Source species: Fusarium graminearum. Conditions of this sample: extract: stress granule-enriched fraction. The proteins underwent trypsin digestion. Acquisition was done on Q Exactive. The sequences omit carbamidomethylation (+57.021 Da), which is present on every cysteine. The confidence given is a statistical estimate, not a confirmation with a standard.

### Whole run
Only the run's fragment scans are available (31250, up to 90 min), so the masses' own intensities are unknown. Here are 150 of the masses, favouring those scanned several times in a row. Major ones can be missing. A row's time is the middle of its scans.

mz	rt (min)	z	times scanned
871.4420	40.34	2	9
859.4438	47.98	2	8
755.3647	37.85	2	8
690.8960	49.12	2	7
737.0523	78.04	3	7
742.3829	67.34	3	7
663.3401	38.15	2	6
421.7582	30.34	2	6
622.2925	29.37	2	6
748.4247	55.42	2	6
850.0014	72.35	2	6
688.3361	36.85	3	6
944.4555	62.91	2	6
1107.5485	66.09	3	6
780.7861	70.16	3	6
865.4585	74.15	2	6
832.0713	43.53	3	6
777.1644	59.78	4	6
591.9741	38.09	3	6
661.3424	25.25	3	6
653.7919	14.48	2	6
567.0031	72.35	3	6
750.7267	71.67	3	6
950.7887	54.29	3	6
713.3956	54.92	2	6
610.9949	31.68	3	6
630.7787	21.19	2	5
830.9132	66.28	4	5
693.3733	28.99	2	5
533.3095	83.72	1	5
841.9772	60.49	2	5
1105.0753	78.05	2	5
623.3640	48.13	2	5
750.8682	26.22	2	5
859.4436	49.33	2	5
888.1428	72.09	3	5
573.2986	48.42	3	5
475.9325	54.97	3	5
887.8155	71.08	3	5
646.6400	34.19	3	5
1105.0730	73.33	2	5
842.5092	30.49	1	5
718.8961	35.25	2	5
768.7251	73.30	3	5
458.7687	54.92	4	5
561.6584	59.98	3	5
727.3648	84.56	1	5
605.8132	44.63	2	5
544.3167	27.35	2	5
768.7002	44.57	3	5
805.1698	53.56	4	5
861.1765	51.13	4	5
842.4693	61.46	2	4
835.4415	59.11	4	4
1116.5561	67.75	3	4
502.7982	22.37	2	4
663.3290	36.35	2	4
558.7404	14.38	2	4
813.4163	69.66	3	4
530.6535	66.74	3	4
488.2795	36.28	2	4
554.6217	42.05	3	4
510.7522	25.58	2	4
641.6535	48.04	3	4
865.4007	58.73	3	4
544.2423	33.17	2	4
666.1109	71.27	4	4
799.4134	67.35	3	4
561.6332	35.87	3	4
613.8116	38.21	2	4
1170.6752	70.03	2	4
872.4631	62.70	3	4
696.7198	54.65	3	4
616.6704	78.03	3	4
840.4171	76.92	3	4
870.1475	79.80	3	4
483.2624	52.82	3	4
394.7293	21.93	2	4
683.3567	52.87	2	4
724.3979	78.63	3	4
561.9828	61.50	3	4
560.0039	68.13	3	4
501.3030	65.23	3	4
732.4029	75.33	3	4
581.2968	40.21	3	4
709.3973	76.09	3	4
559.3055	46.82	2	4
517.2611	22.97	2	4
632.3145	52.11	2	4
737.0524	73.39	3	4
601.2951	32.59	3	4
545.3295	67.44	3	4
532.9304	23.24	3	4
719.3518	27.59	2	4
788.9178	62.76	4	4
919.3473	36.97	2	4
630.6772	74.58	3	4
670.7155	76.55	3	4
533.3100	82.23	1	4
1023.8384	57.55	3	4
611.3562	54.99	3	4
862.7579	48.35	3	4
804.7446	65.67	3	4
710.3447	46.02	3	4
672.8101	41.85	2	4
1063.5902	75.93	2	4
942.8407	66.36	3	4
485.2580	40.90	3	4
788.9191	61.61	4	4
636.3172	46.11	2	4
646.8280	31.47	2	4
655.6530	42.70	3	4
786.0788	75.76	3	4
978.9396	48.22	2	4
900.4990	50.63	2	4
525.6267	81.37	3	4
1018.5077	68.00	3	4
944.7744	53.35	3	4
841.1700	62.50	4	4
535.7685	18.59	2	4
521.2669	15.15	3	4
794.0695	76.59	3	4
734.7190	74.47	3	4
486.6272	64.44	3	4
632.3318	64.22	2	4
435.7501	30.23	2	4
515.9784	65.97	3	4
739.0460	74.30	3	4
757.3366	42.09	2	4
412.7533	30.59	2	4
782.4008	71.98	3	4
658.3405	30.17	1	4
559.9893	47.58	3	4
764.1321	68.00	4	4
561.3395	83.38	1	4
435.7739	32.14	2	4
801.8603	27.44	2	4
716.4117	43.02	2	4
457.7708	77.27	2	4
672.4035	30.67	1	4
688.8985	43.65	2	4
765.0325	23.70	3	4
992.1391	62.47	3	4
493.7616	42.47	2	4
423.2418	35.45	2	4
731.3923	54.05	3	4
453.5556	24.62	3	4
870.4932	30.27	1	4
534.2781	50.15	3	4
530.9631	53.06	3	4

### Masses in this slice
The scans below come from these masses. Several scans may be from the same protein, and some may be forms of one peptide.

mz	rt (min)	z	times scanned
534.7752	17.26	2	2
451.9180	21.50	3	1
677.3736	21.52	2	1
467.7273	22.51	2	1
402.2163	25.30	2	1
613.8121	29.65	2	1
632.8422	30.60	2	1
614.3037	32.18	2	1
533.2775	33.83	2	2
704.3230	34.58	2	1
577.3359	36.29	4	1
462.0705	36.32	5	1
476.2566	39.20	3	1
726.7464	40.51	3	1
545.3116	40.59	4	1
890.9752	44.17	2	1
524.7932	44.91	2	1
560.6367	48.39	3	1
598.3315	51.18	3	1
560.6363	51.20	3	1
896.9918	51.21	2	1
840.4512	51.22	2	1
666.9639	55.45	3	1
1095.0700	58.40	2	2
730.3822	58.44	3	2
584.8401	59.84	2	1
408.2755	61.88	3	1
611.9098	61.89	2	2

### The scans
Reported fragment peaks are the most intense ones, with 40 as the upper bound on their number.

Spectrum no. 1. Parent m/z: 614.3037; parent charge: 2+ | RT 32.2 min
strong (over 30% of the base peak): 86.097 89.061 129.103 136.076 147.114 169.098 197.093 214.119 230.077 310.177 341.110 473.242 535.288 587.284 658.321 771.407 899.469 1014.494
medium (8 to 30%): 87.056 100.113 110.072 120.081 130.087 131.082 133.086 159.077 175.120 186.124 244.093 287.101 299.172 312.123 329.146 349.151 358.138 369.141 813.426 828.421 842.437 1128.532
Candidate peptides:
1. VNN(+0.98)GALANYYK (confident, 99%)
Fragment matches: 658.321 (y5+) | 86.097 (Imm-L/I) | 771.407 (y6+) | 1014.494 (y9+) | 136.076 (Imm-Y) | 214.119 (b2+) | 899.469 (y8+) | 197.093 (b2-NH3+) | 310.177 (y2+) | 147.114 (y1+) | 129.103 (y1-H2O+) | 587.284 (y4+) | 230.077 (int NN(+0.98)) | 473.242 (y3+) | 358.138 (int NN(+0.98)GA) | 1128.532 (y10+) | 87.056 (Imm-N) | 287.101 (int NN(+0.98)G) | 299.172 (int LAN) | 130.087 (y1-NH3+) | 329.146 (b3+) | 842.437 (y7+) | 244.093 (int N(+0.98)GA) | 186.124 (a2+) | 349.151 (int ANY) | 312.123 (b3-NH3+) | 369.141 (b4-NH3+)

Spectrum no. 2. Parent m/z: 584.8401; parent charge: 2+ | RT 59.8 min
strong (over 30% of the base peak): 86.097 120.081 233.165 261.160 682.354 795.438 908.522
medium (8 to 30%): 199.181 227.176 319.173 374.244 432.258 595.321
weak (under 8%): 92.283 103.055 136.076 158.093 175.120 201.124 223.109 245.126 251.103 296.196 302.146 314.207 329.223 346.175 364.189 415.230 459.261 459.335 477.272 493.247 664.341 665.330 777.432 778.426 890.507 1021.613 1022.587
Candidate peptides:
1. FLLISYLGSR (confident, 99%)
Fragment matches: 233.165 (a2+) | 682.354 (y6+) | 261.160 (b2+) | 908.522 (y8+) | 120.081 (Imm-F) | 795.438 (y7+) | 86.097 (Imm-L/I) | 199.181 (int LL-CO) | 374.244 (b3+) | 595.321 (y5+) | 319.173 (y3+) | 432.258 (y4+) | 227.176 (int LL) | 175.120 (y1+) | 1021.613 (y9+) | 302.146 (y3-NH3+) | 415.230 (y4-NH3+) | 158.093 (y1-NH3+) | 251.103 (int SY) | 364.189 (int ISY) | 890.507 (y8-H2O+) | 665.330 (y6-NH3+) | 136.076 (Imm-Y) | 223.109 (int SY-CO) | 664.341 (y6-H2O+) | 777.432 (y7-H2O+) | 346.175 (int ISY-H2O) | 314.207 (int LIS) | 477.272 (int LISY) | 296.196 (int LIS-H2O) | 245.126 (y2-NH3+) | 201.124 (int IS)

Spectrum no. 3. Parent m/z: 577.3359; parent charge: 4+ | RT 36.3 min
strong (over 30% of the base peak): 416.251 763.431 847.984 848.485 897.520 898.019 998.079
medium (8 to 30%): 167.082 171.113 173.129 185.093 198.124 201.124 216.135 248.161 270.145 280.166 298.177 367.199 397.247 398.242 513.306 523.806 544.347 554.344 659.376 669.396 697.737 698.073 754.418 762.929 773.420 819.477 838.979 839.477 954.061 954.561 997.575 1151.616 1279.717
Candidate peptides:
1. KSPSLVGINLRPGTLNDKPATK (confident, 99%)
Fragment matches: 848.485 (y16++ 13C) | 847.984 (y16++) | 416.251 (y4+) | 898.019 (y17++ 13C) | 897.520 (y17++) | 998.079 (y19++ 13C) | 763.431 (y14++ 13C) | 298.177 (b6-NH3++) | 762.929 (y14++) | 544.347 (y5+) | 185.093 (int SP) | 997.575 (y19++) | 839.477 (y16-NH3++) | 954.561 (y18++ 13C) | 513.306 (b5+) | 1279.717 (y12-H2O+) | 669.396 (b7+) | 216.135 (b2+) | 698.073 (y20+++ 13C) | 248.161 (y2+) | 773.420 (y7+) | 398.242 (y4-H2O+) | 198.124 (b2-H2O+) | 954.061 (y18++) | 167.082 (int SP-H2O) | 173.129 (int SL-CO) | 397.247 (int PSLV) | 838.979 (y16-H2O++) | 270.145 (int PAT) | 659.376 (y6+) | 819.477 (y15++) | 754.418 (y14-NH3++) | 171.113 (int GI) | 201.124 (int SL) | 697.737 (y20+++)

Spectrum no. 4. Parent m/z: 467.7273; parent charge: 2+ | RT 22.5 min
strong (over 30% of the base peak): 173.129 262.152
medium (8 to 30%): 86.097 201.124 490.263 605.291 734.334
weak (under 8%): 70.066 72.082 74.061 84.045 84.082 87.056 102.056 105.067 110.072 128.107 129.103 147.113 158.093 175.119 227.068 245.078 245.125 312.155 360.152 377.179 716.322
Candidate peptides:
1. SIEDIDSR (confident, 99%)
Fragment matches: 173.129 (a2+) | 262.152 (y2+) | 734.334 (y6+) | 86.097 (Imm-L/I) | 201.124 (b2+) | 605.291 (y5+) | 490.263 (y4+) | 377.179 (y3+) | 716.322 (y6-H2O+) | 175.119 (y1+) | 102.056 (Imm-E) | 245.125 (y2-NH3+) | 360.152 (y3-NH3+) | 158.093 (y1-NH3+) | 245.078 (int ED) | 84.045 (Imm-E-H2O) | 312.155 (b3-H2O+) | 227.068 (int ED-H2O)

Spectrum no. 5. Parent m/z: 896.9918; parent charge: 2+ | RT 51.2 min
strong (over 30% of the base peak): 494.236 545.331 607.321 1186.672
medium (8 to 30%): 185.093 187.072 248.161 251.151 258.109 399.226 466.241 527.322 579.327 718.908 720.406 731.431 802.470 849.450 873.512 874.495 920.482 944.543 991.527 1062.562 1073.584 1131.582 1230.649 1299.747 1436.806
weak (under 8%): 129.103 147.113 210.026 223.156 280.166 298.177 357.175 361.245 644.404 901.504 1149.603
Candidate peptides:
1. DAAVHLIEAAASVPSITK (confident, 99%)
Fragment matches: 545.331 (y5+) | 607.321 (b6+) | 494.236 (b5+) | 1186.672 (y12+) | 1073.584 (y11+) | 258.109 (b3+) | 720.406 (b7+) | 248.161 (y2+) | 991.527 (b10+) | 920.482 (b9+) | 849.450 (b8+) | 718.908 (y14++) | 1299.747 (y13+) | 1230.649 (b13-H2O+) | 1131.582 (b12-H2O+) | 1062.562 (b11+) | 251.151 (int HL) | 579.327 (a6+) | 466.241 (a5+) | 944.543 (y10+) | 187.072 (b2+) | 1436.806 (y14+) | 731.431 (y7+) | 802.470 (y8+) | 527.322 (y5-H2O+) | 873.512 (y9+) | 399.226 (int PSIT) | 185.093 (int PS) | 298.177 (int PSI) | 223.156 (int HL-CO) | 1149.603 (b12+) | 644.404 (y6+) | 129.103 (y1-H2O+) | 357.175 (b4+) | 280.166 (int PSI-H2O) | 147.113 (y1+) | 361.245 (y3+)

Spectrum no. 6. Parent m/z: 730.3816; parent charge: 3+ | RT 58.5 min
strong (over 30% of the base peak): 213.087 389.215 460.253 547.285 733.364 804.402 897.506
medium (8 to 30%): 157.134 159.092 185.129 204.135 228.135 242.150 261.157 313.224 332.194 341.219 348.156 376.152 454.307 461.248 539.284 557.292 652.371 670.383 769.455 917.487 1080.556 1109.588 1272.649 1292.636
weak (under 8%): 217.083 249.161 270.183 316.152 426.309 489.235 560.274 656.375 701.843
Candidate peptides:
1. ALGVLSEVQPDYIAWSAGAGGK (confident, 99%)
Fragment matches: 804.402 (y9+) | 733.364 (y8+) | 547.285 (y7+) | 460.253 (y6+) | 389.215 (y5+) | 213.087 (int PD) | 897.506 (b9+) | 1292.636 (y13+) | 159.092 (Imm-W) | 261.157 (y3+) | 341.219 (b4+) | 242.150 (b3+) | 376.152 (int PDY) | 917.487 (y10+) | 313.224 (a4+) | 769.455 (b8+) | 157.134 (a2+) | 185.129 (b2+) | 332.194 (y4+) | 670.383 (b7+) | 1109.588 (b11+) | 1080.556 (y11+) | 1272.649 (b12+) | 228.135 (int VQ) | 454.307 (b5+) | 652.371 (b7-H2O+) | 204.135 (y2+) | 560.274 (int PDYIA) | 701.843 (y14-H2O++) | 217.083 (int SE) | 316.152 (int SEV) | 426.309 (a5+) | 489.235 (int PDYI) | 270.183 (int LGV)

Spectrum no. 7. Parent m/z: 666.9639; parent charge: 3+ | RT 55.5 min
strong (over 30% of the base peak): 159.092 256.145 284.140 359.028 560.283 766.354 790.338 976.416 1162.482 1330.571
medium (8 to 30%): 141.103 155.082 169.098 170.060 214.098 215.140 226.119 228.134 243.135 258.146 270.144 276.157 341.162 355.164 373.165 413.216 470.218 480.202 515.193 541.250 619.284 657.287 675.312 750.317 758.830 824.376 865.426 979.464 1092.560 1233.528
Candidate peptides:
1. AGAPWWPAGEWDDFHEK (confident, 99%)
Fragment matches: 284.140 (int PW) | 159.092 (Imm-W) | 1330.571 (y11+) | 256.145 (int PW-CO) | 976.416 (y7+) | 790.338 (y6+) | 1162.482 (y9+) | 560.283 (y4+) | 470.218 (int PWW) | 675.312 (y5+) | 413.216 (y3+) | 758.830 (y12++) | 355.164 (int PAGE) | 1233.528 (y10+) | 141.103 (int AP-CO) | 169.098 (int AP) | 480.202 (y7-NH3++) | 226.119 (int GAP) | 750.317 (y12-NH3++) | 258.146 (y2-H2O+) | 373.165 (int WW) | 515.193 (int DDFH) | 276.157 (y2+)

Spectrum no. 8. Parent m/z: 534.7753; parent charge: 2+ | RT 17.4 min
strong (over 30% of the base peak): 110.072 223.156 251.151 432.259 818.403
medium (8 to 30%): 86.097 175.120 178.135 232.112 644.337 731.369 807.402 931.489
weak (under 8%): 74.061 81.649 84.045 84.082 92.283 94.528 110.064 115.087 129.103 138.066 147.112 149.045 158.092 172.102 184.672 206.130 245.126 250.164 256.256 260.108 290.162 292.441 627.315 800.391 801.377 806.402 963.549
Candidate peptides:
1. HISSPDGISR (confident, 99%)
Fragment matches: 818.403 (y8+) | 223.156 (a2+) | 110.072 (Imm-H) | 251.151 (b2+) | 432.259 (y4+) | 931.489 (y9+) | 175.120 (y1+) | 86.097 (Imm-L/I) | 644.337 (y6+) | 731.369 (y7+) | 807.402 (b8+) | 800.391 (y8-H2O+) | 245.126 (y2-NH3+) | 627.315 (y6-NH3+) | 801.377 (y8-NH3+) | 158.092 (y1-NH3+)

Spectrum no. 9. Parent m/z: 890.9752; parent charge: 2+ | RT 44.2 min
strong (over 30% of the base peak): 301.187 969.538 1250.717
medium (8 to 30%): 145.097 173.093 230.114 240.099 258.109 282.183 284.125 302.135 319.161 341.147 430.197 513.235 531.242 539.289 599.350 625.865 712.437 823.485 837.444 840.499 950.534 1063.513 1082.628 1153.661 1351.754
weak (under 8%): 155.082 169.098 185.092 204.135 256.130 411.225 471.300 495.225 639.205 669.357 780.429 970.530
Candidate peptides:
1. TAEQTPAIEQLGAGLPGK (confident, 99%)
Fragment matches: 1250.717 (y13+) | 301.187 (y3+) | 969.538 (y10+) | 173.093 (b2+) | 1351.754 (y14+) | 258.109 (int EQ) | 240.099 (int EQ-H2O) | 302.135 (b3+) | 599.350 (y7+) | 712.437 (y8+) | 145.097 (a2+) | 1082.628 (y11+) | 1153.661 (y12+) | 430.197 (b4+) | 531.242 (b5+) | 840.499 (y9+) | 513.235 (b5-H2O+) | 282.183 (int PAI) | 625.865 (y13++) | 230.114 (int QT) | 284.125 (b3-H2O+) | 204.135 (y2+) | 411.225 (int PAIE) | 471.300 (y5+) | 169.098 (int PA) | 155.082 (b2-H2O+)

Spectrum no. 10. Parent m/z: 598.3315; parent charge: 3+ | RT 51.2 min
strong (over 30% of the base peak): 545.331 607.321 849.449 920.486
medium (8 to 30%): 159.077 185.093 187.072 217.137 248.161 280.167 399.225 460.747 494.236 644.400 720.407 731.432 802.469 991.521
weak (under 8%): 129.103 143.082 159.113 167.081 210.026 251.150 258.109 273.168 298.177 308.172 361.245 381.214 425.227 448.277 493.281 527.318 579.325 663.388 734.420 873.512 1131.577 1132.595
The same neutral mass as scan 5, in a different charge state and at about the same time. Shared peaks include scan 5's b10+, y2+, y3+, y5+, y6+, y7+, y8+ and y9+.
Candidate peptides:
1. DAAVHLIEAAASVPSITK (confident, 99%)
Fragment matches: 545.331 (y5+) | 920.486 (b9+) | 849.449 (b8+) | 607.321 (b6+) | 731.432 (y7+) | 720.407 (b7+) | 802.469 (y8+) | 494.236 (b5+) | 991.521 (b10+) | 159.077 (a2+) | 248.161 (y2+) | 644.400 (y6+) | 187.072 (b2+) | 399.225 (int PSIT) | 460.747 (b9++) | 280.167 (int PSI-H2O) | 185.093 (int PS) | 298.177 (int PSI) | 527.318 (y5-H2O+) | 1131.577 (b12-H2O+) | 273.168 (y5++) | 448.277 (y4+) | 361.245 (y3+) | 579.325 (a6+) | 873.512 (y9+) | 258.109 (b3+) | 167.081 (int PS-H2O) | 493.281 (int HLIE) | 308.172 (int AVH) | 251.150 (int HL) | 129.103 (y1-H2O+) | 143.082 (int AA) | 425.227 (b8++)

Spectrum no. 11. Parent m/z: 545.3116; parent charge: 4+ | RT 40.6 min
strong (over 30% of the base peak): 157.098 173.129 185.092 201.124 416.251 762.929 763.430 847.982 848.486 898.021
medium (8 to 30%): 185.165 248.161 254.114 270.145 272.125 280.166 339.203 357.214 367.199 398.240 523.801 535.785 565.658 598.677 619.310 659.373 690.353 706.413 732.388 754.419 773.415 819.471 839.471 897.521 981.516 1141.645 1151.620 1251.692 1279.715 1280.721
Compared with scan 3, the neutral mass is about 128.10 Da lighter. The peaks in common include that scan's y2+, y4+, y6+, y7+, y14++, y15++, y16++ and y17++.
Candidate peptides:
1. SPSLVGINLRPGTLNDKPATK (confident, 99%)
Fragment matches: 848.486 (y16++ 13C) | 847.982 (y16++) | 416.251 (y4+) | 763.430 (y14++ 13C) | 173.129 (int SL-CO) | 157.098 (a2+) | 185.092 (b2+) | 898.021 (y17++ 13C) | 762.929 (y14++) | 201.124 (int SL) | 897.521 (y17++) | 254.114 (b3-H2O+) | 839.471 (y16-NH3++) | 248.161 (y2+) | 773.415 (y7+) | 272.125 (b3+) | 1280.721 (y12-H2O+ 13C) | 754.419 (y14-NH3++) | 367.199 (b4-H2O+) | 565.658 (y16+++) | 270.145 (int PAT) | 398.240 (y4-H2O+) | 1279.715 (y12-H2O+) | 357.214 (int SLVG) | 819.471 (y15++) | 659.373 (y6+) | 598.677 (y17+++)

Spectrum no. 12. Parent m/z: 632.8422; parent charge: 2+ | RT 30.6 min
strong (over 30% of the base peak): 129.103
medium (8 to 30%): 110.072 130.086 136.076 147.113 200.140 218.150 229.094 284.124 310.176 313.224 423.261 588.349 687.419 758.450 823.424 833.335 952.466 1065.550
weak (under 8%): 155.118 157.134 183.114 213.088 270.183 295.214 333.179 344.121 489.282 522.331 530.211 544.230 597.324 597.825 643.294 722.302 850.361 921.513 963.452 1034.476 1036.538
Candidate peptides:
1. AKIEADDVLYK (confident, 99%)
Fragment matches: 129.103 (y1-H2O+) | 200.140 (b2+) | 1065.550 (y9+) | 952.466 (y8+) | 310.176 (y2+) | 136.076 (Imm-Y) | 823.424 (y7+) | 147.113 (y1+) | 313.224 (b3+) | 130.086 (y1-NH3+) | 423.261 (y3+) | 295.214 (b3-H2O+) | 522.331 (y4+) | 597.825 (y10++ 13C) | 597.324 (y10++) | 183.114 (b2-NH3+)
Likely co-fragmented peptide: ETALQEEMDAK [z=2] - 218.150 (y2+) | 333.179 (y3+) | 722.302 (y6+) | 850.361 (y7+) | 963.452 (y8+)

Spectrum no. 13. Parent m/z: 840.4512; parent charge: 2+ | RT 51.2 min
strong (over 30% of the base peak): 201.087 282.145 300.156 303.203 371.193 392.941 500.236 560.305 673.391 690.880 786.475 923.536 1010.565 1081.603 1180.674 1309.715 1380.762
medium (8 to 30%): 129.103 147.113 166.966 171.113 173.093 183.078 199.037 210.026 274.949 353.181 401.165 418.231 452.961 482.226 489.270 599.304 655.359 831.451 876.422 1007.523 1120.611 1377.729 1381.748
Candidate peptides:
1. EAVAEVASHLLAADGVK (confident, 99%)
Fragment matches: 201.087 (b2+) | 1081.603 (y11+) | 300.156 (b3+) | 1010.565 (y10+) | 1180.674 (y12+) | 1309.715 (y13+) | 303.203 (y3+) | 923.536 (y9+) | 500.236 (b5+) | 690.880 (y14++) | 673.391 (y7+) | 560.305 (y6+) | 1380.762 (y14+) | 371.193 (b4+) | 786.475 (y8+) | 282.145 (b3-H2O+) | 147.113 (y1+) | 489.270 (y5+) | 1007.523 (b10+) | 831.451 (precursor-H2O++) | 173.093 (a2+) | 1120.611 (b11+) | 129.103 (y1-H2O+) | 482.226 (b5-H2O+) | 183.078 (b2-H2O+) | 876.422 (b9-H2O+) | 353.181 (b4-H2O+) | 655.359 (y13++) | 171.113 (int AV) | 418.231 (y4+) | 599.304 (b6+)

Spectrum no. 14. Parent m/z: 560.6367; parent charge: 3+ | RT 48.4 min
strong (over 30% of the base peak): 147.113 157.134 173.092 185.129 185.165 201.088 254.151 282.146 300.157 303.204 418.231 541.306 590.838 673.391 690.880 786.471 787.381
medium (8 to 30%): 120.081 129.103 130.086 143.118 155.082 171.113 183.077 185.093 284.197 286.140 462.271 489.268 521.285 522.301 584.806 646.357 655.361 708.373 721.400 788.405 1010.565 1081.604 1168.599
Same neutral mass as scan 13, at another charge, but 3 min earlier. Shared peaks include scan 13's y4+, y5+, y7+, y8+, y10+, y11+, y13++ and y14++.
Candidate peptides:
1. EAVAEVASHLLAADGVK (confident, 99%)
Fragment matches: 201.088 (b2+) | 673.391 (y7+) | 173.092 (a2+) | 282.146 (b3-H2O+) | 690.880 (y14++) | 418.231 (y4+) | 300.157 (b3+) | 157.134 (int LA-CO) | 786.471 (y8+) | 147.113 (y1+) | 590.838 (y12++) | 541.306 (y11++) | 185.129 (int LA) | 303.204 (y3+) | 129.103 (y1-H2O+) | 143.118 (int AV-CO) | 171.113 (int AV) | 130.086 (y1-NH3+) | 1081.604 (y11+) | 489.268 (y5+) | 1010.565 (y10+) | 646.357 (y13-H2O++) | 462.271 (y9++) | 183.077 (b2-H2O+) | 655.361 (y13++)

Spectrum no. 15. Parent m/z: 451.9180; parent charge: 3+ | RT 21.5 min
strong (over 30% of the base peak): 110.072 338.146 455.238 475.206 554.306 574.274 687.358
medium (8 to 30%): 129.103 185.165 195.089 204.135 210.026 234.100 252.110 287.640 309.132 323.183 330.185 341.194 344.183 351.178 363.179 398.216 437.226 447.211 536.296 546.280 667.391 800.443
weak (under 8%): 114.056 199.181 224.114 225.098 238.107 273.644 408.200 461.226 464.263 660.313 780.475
Candidate peptides:
1. (+42.01)-ASHHVLLVGGHGK (confident, 99%)
Fragment matches: 475.206 (b4+) | 574.274 (b5+) | 455.238 (y5+) | 110.072 (Imm-H) | 554.306 (y6+) | 687.358 (b6+) | 338.146 (b3+) | 667.391 (y7+) | 252.110 (int GGH) | 287.640 (b5++) | 341.194 (y3+) | 447.211 (a4+) | 344.183 (b6++) | 204.135 (y2+) | 323.183 (y3-H2O+) | 351.178 (int VGGH) | 800.443 (b7+) | 195.089 (int GH) | 309.132 (int GGHG) | 129.103 (y1-H2O+) | 398.216 (y4+) | 546.280 (a5+) | 780.475 (y8+) | 114.056 (b1+) | 238.107 (b4++) | 225.098 (int SH) | 461.226 (int SHHV)

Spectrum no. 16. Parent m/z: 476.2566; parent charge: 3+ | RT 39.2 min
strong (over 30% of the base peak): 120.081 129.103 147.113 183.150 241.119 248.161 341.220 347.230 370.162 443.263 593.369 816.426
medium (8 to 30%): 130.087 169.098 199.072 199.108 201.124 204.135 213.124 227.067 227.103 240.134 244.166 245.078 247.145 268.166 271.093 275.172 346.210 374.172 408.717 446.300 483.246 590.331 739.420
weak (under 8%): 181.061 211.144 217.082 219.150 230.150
Candidate peptides: unknown

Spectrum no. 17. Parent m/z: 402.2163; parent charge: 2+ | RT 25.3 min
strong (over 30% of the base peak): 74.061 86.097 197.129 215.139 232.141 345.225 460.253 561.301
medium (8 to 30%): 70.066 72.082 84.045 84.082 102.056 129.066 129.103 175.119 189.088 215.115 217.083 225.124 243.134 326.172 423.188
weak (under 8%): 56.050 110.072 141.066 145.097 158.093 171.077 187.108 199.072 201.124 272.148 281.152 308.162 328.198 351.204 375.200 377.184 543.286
Candidate peptides:
1. ELTDLGR (confident, 99%)
Fragment matches: 345.225 (y3+) | 86.097 (Imm-L/I) | 215.139 (a2+) | 232.141 (y2+) | 460.253 (y4+) | 561.301 (y5+) | 74.061 (Imm-T) | 175.119 (y1+) | 84.045 (Imm-E-H2O) | 217.083 (int TD) | 225.124 (b2-H2O+) | 102.056 (a1+) | 326.172 (b3-H2O+) | 215.115 (y2-NH3+) | 243.134 (b2+) | 189.088 (int TD-CO) | 158.093 (y1-NH3+) | 328.198 (y3-NH3+) | 199.072 (int TD-H2O) | 281.152 (y5++) | 543.286 (y5-H2O+) | 272.148 (y5-H2O++)

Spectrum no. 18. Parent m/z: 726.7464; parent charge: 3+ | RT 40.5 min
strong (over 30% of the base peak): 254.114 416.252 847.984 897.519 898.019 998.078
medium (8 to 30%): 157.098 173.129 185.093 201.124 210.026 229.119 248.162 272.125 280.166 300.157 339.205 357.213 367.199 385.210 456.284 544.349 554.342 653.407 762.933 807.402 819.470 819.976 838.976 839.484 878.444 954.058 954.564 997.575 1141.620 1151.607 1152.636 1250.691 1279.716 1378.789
The same neutral mass as scan 11, at another charge and at about the same time. Shared peaks include that scan's b2+, b3+, y2+, y4+, y14++, y15++, y16++ and y17++.
Candidate peptides:
1. SPSLVGINLRPGTLNDKPATK (confident, 99%)
Fragment matches: 847.984 (y16++) | 898.019 (y17++ 13C) | 897.519 (y17++) | 416.252 (y4+) | 998.078 (y19++ 13C) | 254.114 (b3-H2O+) | 997.575 (y19++) | 272.125 (b3+) | 185.093 (b2+) | 157.098 (a2+) | 954.564 (y18++ 13C) | 367.199 (b4-H2O+) | 544.349 (y5+) | 1279.716 (y12-H2O+) | 385.210 (b4+) | 201.124 (int SL) | 819.976 (y15++ 13C) | 954.058 (y18++) | 839.484 (y16-H2O++ 13C) | 173.129 (int SL-CO) | 762.933 (y14++) | 357.213 (a4+) | 248.162 (y2+) | 819.470 (y15++) | 1141.620 (y11+) | 838.976 (y16-H2O++)

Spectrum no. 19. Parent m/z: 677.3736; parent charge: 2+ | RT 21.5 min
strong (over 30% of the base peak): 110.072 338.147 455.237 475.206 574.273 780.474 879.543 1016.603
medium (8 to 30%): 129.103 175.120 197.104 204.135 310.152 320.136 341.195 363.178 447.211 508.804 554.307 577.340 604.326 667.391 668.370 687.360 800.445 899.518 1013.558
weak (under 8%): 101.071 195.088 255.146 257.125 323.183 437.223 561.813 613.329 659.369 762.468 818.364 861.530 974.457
The same neutral mass as scan 15, in a different charge state and at about the same time. Recurring here: scan 15's b6+, b7+, y2+, y3+, y5+, y6+, y7+ and y8+.
Candidate peptides:
1. (+42.01)-ASHHVLLVGGHGK (confident, 99%)
Fragment matches: 110.072 (Imm-H) | 338.147 (b3+) | 475.206 (b4+) | 879.543 (y9+) | 780.474 (y8+) | 455.237 (y5+) | 1016.603 (y10+) | 574.273 (b5+) | 687.360 (b6+) | 668.370 (precursor-H2O++) | 310.152 (a3+) | 554.307 (y6+) | 447.211 (a4+) | 800.445 (b7+) | 667.391 (y7+) | 204.135 (y2+) | 320.136 (b3-H2O+) | 341.195 (y3+) | 577.340 (y11++) | 1013.558 (b10+) | 899.518 (b8+) | 508.804 (y10++) | 604.326 (b12++) | 129.103 (y1-H2O+) | 659.369 (a6+) | 323.183 (y3-H2O+) | 195.088 (int GH)

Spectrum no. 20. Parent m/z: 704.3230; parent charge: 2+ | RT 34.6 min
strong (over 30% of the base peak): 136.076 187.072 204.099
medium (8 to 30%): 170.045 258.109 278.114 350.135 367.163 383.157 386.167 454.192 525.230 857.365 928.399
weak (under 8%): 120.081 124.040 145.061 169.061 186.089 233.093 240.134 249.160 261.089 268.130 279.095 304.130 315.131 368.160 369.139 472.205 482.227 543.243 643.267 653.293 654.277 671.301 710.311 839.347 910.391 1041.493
Candidate peptides:
1. EGVDAAQGEAIYNA (confident, 99%)
Fragment matches: 136.076 (Imm-Y) | 187.072 (b2+) | 204.099 (y2+) | 278.114 (int YN) | 928.399 (b10+) | 454.192 (b5-H2O+) | 383.157 (b4-H2O+) | 258.109 (int DAA) | 350.135 (y3-NH3+) | 525.230 (b6-H2O+) | 386.167 (int DAAQ) | 367.163 (y3+) | 857.365 (b9+) | 543.243 (b6+) | 671.301 (b7+) | 186.089 (y2-H2O+) | 910.391 (b10-H2O+) | 1041.493 (b11+) | 710.311 (b8-H2O+) | 268.130 (b3-H2O+) | 315.131 (int QGE) | 653.293 (b7-H2O+) | 472.205 (b5+) | 169.061 (b2-H2O+) | 654.277 (b7-NH3+)

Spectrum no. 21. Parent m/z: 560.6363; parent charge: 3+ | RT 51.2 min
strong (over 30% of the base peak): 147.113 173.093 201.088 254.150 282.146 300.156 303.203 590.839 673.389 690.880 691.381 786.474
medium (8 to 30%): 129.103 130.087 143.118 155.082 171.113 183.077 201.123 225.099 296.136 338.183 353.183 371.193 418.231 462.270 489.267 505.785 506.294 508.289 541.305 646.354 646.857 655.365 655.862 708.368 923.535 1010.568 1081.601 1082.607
The same neutral mass as scan 13, in a different charge state and at about the same time. Shared peaks include scan 13's y5+, y7+, y8+, y9+, y10+, y11+, y13++ and y14++.
Candidate peptides:
1. EAVAEVASHLLAADGVK (confident, 99%)
Fragment matches: 201.088 (b2+) | 173.093 (a2+) | 673.389 (y7+) | 282.146 (b3-H2O+) | 786.474 (y8+) | 691.381 (y14++ 13C) | 303.203 (y3+) | 300.156 (b3+) | 590.839 (y12++) | 690.880 (y14++) | 147.113 (y1+) | 462.270 (y9++) | 183.077 (b2-H2O+) | 1010.568 (y10+) | 541.305 (y11++) | 655.862 (y13++ 13C) | 923.535 (y9+) | 171.113 (int AV) | 1082.607 (y11+ 13C) | 353.183 (b4-H2O+) | 143.118 (int AV-CO) | 505.785 (y10++) | 1081.601 (y11+) | 130.087 (y1-NH3+) | 655.365 (y13++) | 129.103 (y1-H2O+) | 646.354 (y13-H2O++) | 489.267 (y5+) | 296.136 (int ASH) | 225.099 (int SH) | 371.193 (b4+) | 418.231 (y4+) | 338.183 (int SHL)

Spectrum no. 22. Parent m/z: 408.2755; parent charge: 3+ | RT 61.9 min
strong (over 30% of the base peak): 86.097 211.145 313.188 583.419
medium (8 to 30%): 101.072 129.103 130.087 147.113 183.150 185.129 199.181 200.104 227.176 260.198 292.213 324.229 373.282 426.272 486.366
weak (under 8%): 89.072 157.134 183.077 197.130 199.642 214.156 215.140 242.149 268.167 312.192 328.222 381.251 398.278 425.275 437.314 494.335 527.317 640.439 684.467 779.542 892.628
Candidate peptides:
1. IAQLLTPLLLK (confident, 99%)
Fragment matches: 86.097 (Imm-L/I) | 313.188 (b3+) | 583.419 (y5+) | 211.145 (int PL) | 324.229 (int PLL) | 101.072 (Imm-Q) | 183.150 (int PL-CO) | 426.272 (b4+) | 292.213 (y5++) | 200.104 (int AQ) | 260.198 (y2+) | 373.282 (y3+) | 147.113 (y1+) | 227.176 (int LL) | 129.103 (y1-H2O+) | 486.366 (y4+) | 185.129 (b2+) | 199.181 (int LL-CO) | 130.087 (y1-NH3+) | 684.467 (y6+) | 157.134 (a2+) | 398.278 (a4+) | 437.314 (int PLLL) | 312.192 (int LTP) | 215.140 (int LT) | 214.156 (int QL-CO) | 892.628 (y8-H2O+) | 242.149 (int QL) | 425.275 (int LLTP) | 197.130 (int LT-H2O) | 328.222 (int LLT) | 779.542 (y7-H2O+)

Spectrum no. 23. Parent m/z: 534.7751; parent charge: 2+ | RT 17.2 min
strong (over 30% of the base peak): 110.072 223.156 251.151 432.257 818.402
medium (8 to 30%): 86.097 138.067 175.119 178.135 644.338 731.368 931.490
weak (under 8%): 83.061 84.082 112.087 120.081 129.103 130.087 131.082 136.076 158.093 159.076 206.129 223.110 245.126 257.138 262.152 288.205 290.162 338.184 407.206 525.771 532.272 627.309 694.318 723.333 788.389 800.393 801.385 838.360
Same precursor as scan 8 and at about the same time. Recurring here: that scan's b2+, y1+, y4+, y6+, y7+, y8+ and y9+.
Candidate peptides:
1. HISSPDGISR (confident, 99%)
Fragment matches: 223.156 (a2+) | 818.402 (y8+) | 110.072 (Imm-H) | 251.151 (b2+) | 432.257 (y4+) | 931.490 (y9+) | 175.119 (y1+) | 86.097 (Imm-L/I) | 644.338 (y6+) | 731.368 (y7+) | 800.393 (y8-H2O+) | 525.771 (precursor-H2O++) | 338.184 (b3+) | 245.126 (y2-NH3+) | 112.087 (Imm-R-NH3) | 627.309 (y6-NH3+) | 262.152 (y2+) | 407.206 (b4-H2O+) | 158.093 (y1-NH3+) | 694.318 (b7+)

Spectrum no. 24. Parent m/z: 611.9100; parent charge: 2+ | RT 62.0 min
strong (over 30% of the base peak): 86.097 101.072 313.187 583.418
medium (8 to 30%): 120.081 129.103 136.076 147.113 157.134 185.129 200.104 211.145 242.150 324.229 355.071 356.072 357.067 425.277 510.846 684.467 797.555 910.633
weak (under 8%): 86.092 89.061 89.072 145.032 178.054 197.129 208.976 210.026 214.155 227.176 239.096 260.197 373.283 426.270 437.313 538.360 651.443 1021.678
The same neutral mass as scan 22, at another charge and at about the same time. The peaks in common include scan 22's b2+, b3+, b4+, y1+, y2+, y3+, y5+ and y6+.
Candidate peptides:
1. IAQLLTPLLLK (confident, 99%)
Fragment matches: 86.097 (Imm-L/I) | 101.072 (Imm-Q) | 583.418 (y5+) | 313.187 (b3+) | 910.633 (y8+) | 797.555 (y7+) | 185.129 (b2+) | 684.467 (y6+) | 157.134 (a2+) | 147.113 (y1+) | 200.104 (int AQ) | 510.846 (y9-H2O++) | 324.229 (int PLL) | 129.103 (y1-H2O+) | 211.145 (int PL) | 425.277 (int LLTP) | 242.150 (int QL) | 437.313 (int PLLL) | 214.155 (int QL-CO) | 373.283 (y3+) | 227.176 (int LL) | 426.270 (b4+) | 260.197 (y2+)

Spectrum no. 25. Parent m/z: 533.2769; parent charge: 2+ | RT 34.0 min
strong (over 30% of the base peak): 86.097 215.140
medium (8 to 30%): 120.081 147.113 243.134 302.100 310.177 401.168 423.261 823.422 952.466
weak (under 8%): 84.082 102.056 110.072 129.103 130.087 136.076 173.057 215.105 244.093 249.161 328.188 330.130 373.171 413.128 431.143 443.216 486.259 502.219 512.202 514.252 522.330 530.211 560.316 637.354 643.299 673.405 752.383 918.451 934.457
Against scan 12, the neutral mass is about 199.13 Da lighter. Shared peaks include scan 12's y1+, y2+, y3+, y4+, y7+ and y8+.
Candidate peptides:
1. IEADDVLYK (confident, 99%)
Fragment matches: 86.097 (Imm-L/I) | 215.140 (a2+) | 823.422 (y7+) | 310.177 (y2+) | 243.134 (b2+) | 423.261 (y3+) | 952.466 (y8+) | 401.168 (int ADDV) | 302.100 (int ADD) | 147.113 (y1+) | 102.056 (Imm-E) | 129.103 (y1-H2O+) | 522.330 (y4+) | 84.082 (Imm-K-NH3) | 136.076 (Imm-Y) | 330.130 (int DDV) | 637.354 (y5+) | 934.457 (y8-H2O+) | 752.383 (y6+) | 130.087 (y1-NH3+) | 443.216 (int DDVL) | 431.143 (int EADD) | 328.188 (int DVL) | 643.299 (b6+) | 215.105 (int DV)

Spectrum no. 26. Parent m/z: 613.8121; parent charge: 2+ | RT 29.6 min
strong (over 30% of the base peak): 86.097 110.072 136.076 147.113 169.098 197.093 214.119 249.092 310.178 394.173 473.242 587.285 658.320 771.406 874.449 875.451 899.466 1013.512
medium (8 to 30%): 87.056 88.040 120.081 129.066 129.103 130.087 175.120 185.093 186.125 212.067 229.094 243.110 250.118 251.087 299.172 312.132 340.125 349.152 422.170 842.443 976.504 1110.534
Against scan 1, this peptide measures about 0.98 Da lighter. The peaks in common include that scan's y1+, y2+, y3+, y4+, y5+, y6+, y7+ and y8+. Moved by the same mass: that scan's y9+ to 1013.512.
Candidate peptides:
1. VNNGALANYYK (confident, 99%)
Fragment matches: 214.119 (b2+) | 658.320 (y5+) | 771.406 (y6+) | 197.093 (b2-NH3+) | 899.466 (y8+) | 86.097 (Imm-L/I) | 1013.512 (y9+) | 587.285 (y4+) | 136.076 (Imm-Y) | 310.178 (y2+) | 473.242 (y3+) | 147.113 (y1+) | 229.094 (int NN) | 243.110 (int NGA) | 186.125 (a2+) | 87.056 (Imm-N) | 129.103 (y1-H2O+) | 1110.534 (y10-NH3+) | 349.152 (int ANY) | 130.087 (y1-NH3+) | 842.443 (y7+) | 129.066 (int GA) | 299.172 (int LAN)

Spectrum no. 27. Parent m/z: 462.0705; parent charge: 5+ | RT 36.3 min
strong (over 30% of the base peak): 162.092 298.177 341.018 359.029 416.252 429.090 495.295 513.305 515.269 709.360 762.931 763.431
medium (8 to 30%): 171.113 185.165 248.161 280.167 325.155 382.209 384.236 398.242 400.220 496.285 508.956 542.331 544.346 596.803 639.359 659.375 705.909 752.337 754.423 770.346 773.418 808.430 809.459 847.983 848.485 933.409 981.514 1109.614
Same neutral mass as scan 3, at another charge and at about the same time. The peaks in common include scan 3's b5+, y2+, y4+, y5+, y6+, y7+, y14++ and y16++.
Candidate peptides:
1. KSPSLVGINLRPGTLNDKPATK (probable, 90%)
Fragment matches: 763.431 (y14++ 13C) | 762.931 (y14++) | 513.305 (b5+) | 416.252 (y4+) | 298.177 (b6-NH3++) | 495.295 (b5-H2O+) | 754.423 (y14-NH3++) | 400.220 (b4+) | 848.485 (y16++ 13C) | 773.418 (y7+) | 544.346 (y5+) | 705.909 (y13++) | 508.956 (y14+++) | 382.209 (b4-H2O+) | 248.161 (y2+) | 384.236 (int NLR) | 171.113 (int GI) | 659.375 (y6+) | 847.983 (y16++) | 398.242 (y4-H2O+)

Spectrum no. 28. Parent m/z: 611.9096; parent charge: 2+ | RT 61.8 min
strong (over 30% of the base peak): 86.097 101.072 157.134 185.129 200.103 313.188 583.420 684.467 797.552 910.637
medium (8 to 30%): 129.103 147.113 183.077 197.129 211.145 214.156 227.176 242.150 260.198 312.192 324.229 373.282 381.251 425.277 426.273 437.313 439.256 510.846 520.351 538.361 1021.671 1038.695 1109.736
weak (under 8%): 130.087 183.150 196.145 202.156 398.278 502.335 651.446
The same neutral mass as scan 22, in a different charge state and at about the same time. The peaks in common include that scan's b2+, b3+, b4+, y1+, y2+, y3+, y5+ and y6+.
Candidate peptides:
1. IAQLLTPLLLK (confident, 99%)
Fragment matches: 86.097 (Imm-L/I) | 583.420 (y5+) | 101.072 (Imm-Q) | 313.188 (b3+) | 797.552 (y7+) | 684.467 (y6+) | 910.637 (y8+) | 185.129 (b2+) | 157.134 (a2+) | 200.103 (int AQ) | 324.229 (int PLL) | 510.846 (y9-H2O++) | 425.277 (int LLTP) | 214.156 (int QL-CO) | 147.113 (y1+) | 373.282 (y3+) | 211.145 (int PL) | 260.198 (y2+) | 426.273 (b4+) | 1021.671 (y9-NH3+) | 437.313 (int PLLL) | 312.192 (int LTP) | 227.176 (int LL) | 1109.736 (y10+) | 129.103 (y1-H2O+) | 1038.695 (y9+) | 242.150 (int QL) | 183.150 (int PL-CO) | 130.087 (y1-NH3+) | 398.278 (a4+)

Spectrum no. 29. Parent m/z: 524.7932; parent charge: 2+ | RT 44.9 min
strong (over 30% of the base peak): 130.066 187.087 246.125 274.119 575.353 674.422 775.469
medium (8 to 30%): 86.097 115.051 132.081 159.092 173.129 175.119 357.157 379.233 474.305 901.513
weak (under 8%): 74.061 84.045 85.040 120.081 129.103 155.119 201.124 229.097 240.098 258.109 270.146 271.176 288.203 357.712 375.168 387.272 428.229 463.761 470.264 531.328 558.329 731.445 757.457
Candidate peptides:
1. SWTVTSVIR (confident, 99%)
Fragment matches: 775.469 (y7+) | 246.125 (a2+) | 575.353 (y5+) | 274.119 (b2+) | 674.422 (y6+) | 175.119 (y1+) | 474.305 (y4+) | 173.129 (int TV-CO) | 357.157 (b3-H2O+) | 379.233 (y7-H2O++) | 159.092 (Imm-W) | 86.097 (Imm-L/I) | 271.176 (y2-NH3+) | 74.061 (Imm-T) | 375.168 (b3+) | 757.457 (y7-H2O+) | 288.203 (y2+) | 387.272 (y3+) | 201.124 (int TV) | 558.329 (y5-NH3+)

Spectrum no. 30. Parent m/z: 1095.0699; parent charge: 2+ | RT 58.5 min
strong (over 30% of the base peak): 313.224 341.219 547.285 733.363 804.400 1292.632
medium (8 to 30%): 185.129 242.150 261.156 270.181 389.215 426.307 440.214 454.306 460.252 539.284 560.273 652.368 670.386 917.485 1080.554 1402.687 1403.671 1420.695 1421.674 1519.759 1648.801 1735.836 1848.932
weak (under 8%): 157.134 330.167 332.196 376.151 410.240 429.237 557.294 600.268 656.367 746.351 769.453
The same neutral mass as scan 6, in a different charge state and at about the same time. Shared peaks include scan 6's y5+, y6+, y7+, y8+, y9+, y10+, y11+ and y13+.
Candidate peptides:
1. ALGVLSEVQPDYIAWSAGAGGK (confident, 99%)
Fragment matches: 1292.632 (y13+) | 547.285 (y7+) | 804.400 (y9+) | 341.219 (b4+) | 313.224 (a4+) | 733.363 (y8+) | 242.150 (b3+) | 1403.671 (y14-NH3+) | 1420.695 (y14+) | 1735.836 (y17+) | 1519.759 (y15+) | 389.215 (y5+) | 460.252 (y6+) | 1080.554 (y11+) | 270.181 (int LGV) | 440.214 (int VQPD) | 185.129 (b2+) | 652.368 (b7-H2O+) | 917.485 (y10+) | 426.307 (a5+) | 261.156 (y3+) | 454.306 (b5+) | 670.386 (b7+) | 1402.687 (y14-H2O+) | 560.273 (int PDYIA) | 1848.932 (y18+) | 1648.801 (y16+) | 769.453 (b8+) | 376.151 (int PDY) | 746.351 (int PDYIAW) | 157.134 (a2+) | 332.196 (y4+) | 429.237 (int VLSE) | 330.167 (int LSE)

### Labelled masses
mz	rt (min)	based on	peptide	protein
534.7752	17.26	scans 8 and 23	HISSPDGISR	NAD(P)-binding domain-containing protein (A0A2H3FI94)
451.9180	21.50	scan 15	(+42.01)-ASHHVLLVGGHGK	NAD(P)-binding domain-containing protein (A0A2H3FI94)
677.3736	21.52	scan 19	(+42.01)-ASHHVLLVGGHGK	NAD(P)-binding domain-containing protein (A0A2H3FI94)
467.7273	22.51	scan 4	SIEDIDSR	NAD(P)-binding domain-containing protein (A0A2H3FI94)
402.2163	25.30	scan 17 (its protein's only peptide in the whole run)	ELTDLGR	Ubiquitin-conjugating enzyme E2-16 kDa (A0A4E9DER5) (rests on one peptide)
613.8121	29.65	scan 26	VNNGALANYYK	NAD(P)-binding domain-containing protein (A0A2H3FI94)
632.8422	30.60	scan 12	AKIEADDVLYK	NAD(P)-binding domain-containing protein (A0A2H3FI94)
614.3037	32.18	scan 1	VNN(+0.98)GALANYYK	NAD(P)-binding domain-containing protein (A0A2H3FI94)
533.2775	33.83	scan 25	IEADDVLYK	NAD(P)-binding domain-containing protein (A0A2H3FI94)
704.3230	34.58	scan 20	EGVDAAQGEAIYNA	NAD(P)-binding domain-containing protein (A0A2H3FI94)
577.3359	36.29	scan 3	KSPSLVGINLRPGTLNDKPATK	NAD(P)-binding domain-containing protein (A0A2H3FI94)
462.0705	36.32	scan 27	KSPSLVGINLRPGTLNDKPATK	NAD(P)-binding domain-containing protein (A0A2H3FI94)
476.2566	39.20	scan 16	unassigned	-
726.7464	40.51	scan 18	SPSLVGINLRPGTLNDKPATK	NAD(P)-binding domain-containing protein (A0A2H3FI94)
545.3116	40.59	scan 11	SPSLVGINLRPGTLNDKPATK	NAD(P)-binding domain-containing protein (A0A2H3FI94)
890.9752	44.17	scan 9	TAEQTPAIEQLGAGLPGK	NAD(P)-binding domain-containing protein (A0A2H3FI94)
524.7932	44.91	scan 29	SWTVTSVIR	NAD(P)-binding domain-containing protein (A0A2H3FI94)
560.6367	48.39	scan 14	EAVAEVASHLLAADGVK	NAD(P)-binding domain-containing protein (A0A2H3FI94)
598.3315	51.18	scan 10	DAAVHLIEAAASVPSITK	NAD(P)-binding domain-containing protein (A0A2H3FI94)
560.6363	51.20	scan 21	EAVAEVASHLLAADGVK	NAD(P)-binding domain-containing protein (A0A2H3FI94)
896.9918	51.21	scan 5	DAAVHLIEAAASVPSITK	NAD(P)-binding domain-containing protein (A0A2H3FI94)
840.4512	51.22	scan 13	EAVAEVASHLLAADGVK	NAD(P)-binding domain-containing protein (A0A2H3FI94)
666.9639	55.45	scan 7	AGAPWWPAGEWDDFHEK	NAD(P)-binding domain-containing protein (A0A2H3FI94)
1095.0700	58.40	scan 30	ALGVLSEVQPDYIAWSAGAGGK	NAD(P)-binding domain-containing protein (A0A2H3FI94)
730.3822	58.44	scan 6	ALGVLSEVQPDYIAWSAGAGGK	NAD(P)-binding domain-containing protein (A0A2H3FI94)
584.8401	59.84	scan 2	FLLISYLGSR	NAD(P)-binding domain-containing protein (A0A2H3FI94)
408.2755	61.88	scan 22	IAQLLTPLLLK	NAD(P)-binding domain-containing protein (A0A2H3FI94)
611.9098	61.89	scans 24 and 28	IAQLLTPLLLK	NAD(P)-binding domain-containing protein (A0A2H3FI94)

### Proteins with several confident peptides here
- Scans 1, 2, 3, 4, 5, 6, 7, 8, 9, 10, 11, 12, 13, 14, 15, 18, 19, 20, 21, 22, 23, 24, 25, 26, 27, 28, 29 and 30: 17 peptides of NAD(P)-binding domain-containing protein (FUG_LOCUS257620, A0A2H3FI94, Gibberella zeae). These scans cover residues 2-25, 27-53, 60-67, 70-91, 103-130, 132-170, 174-195, 203-229 and 252-265 of its 265 residues.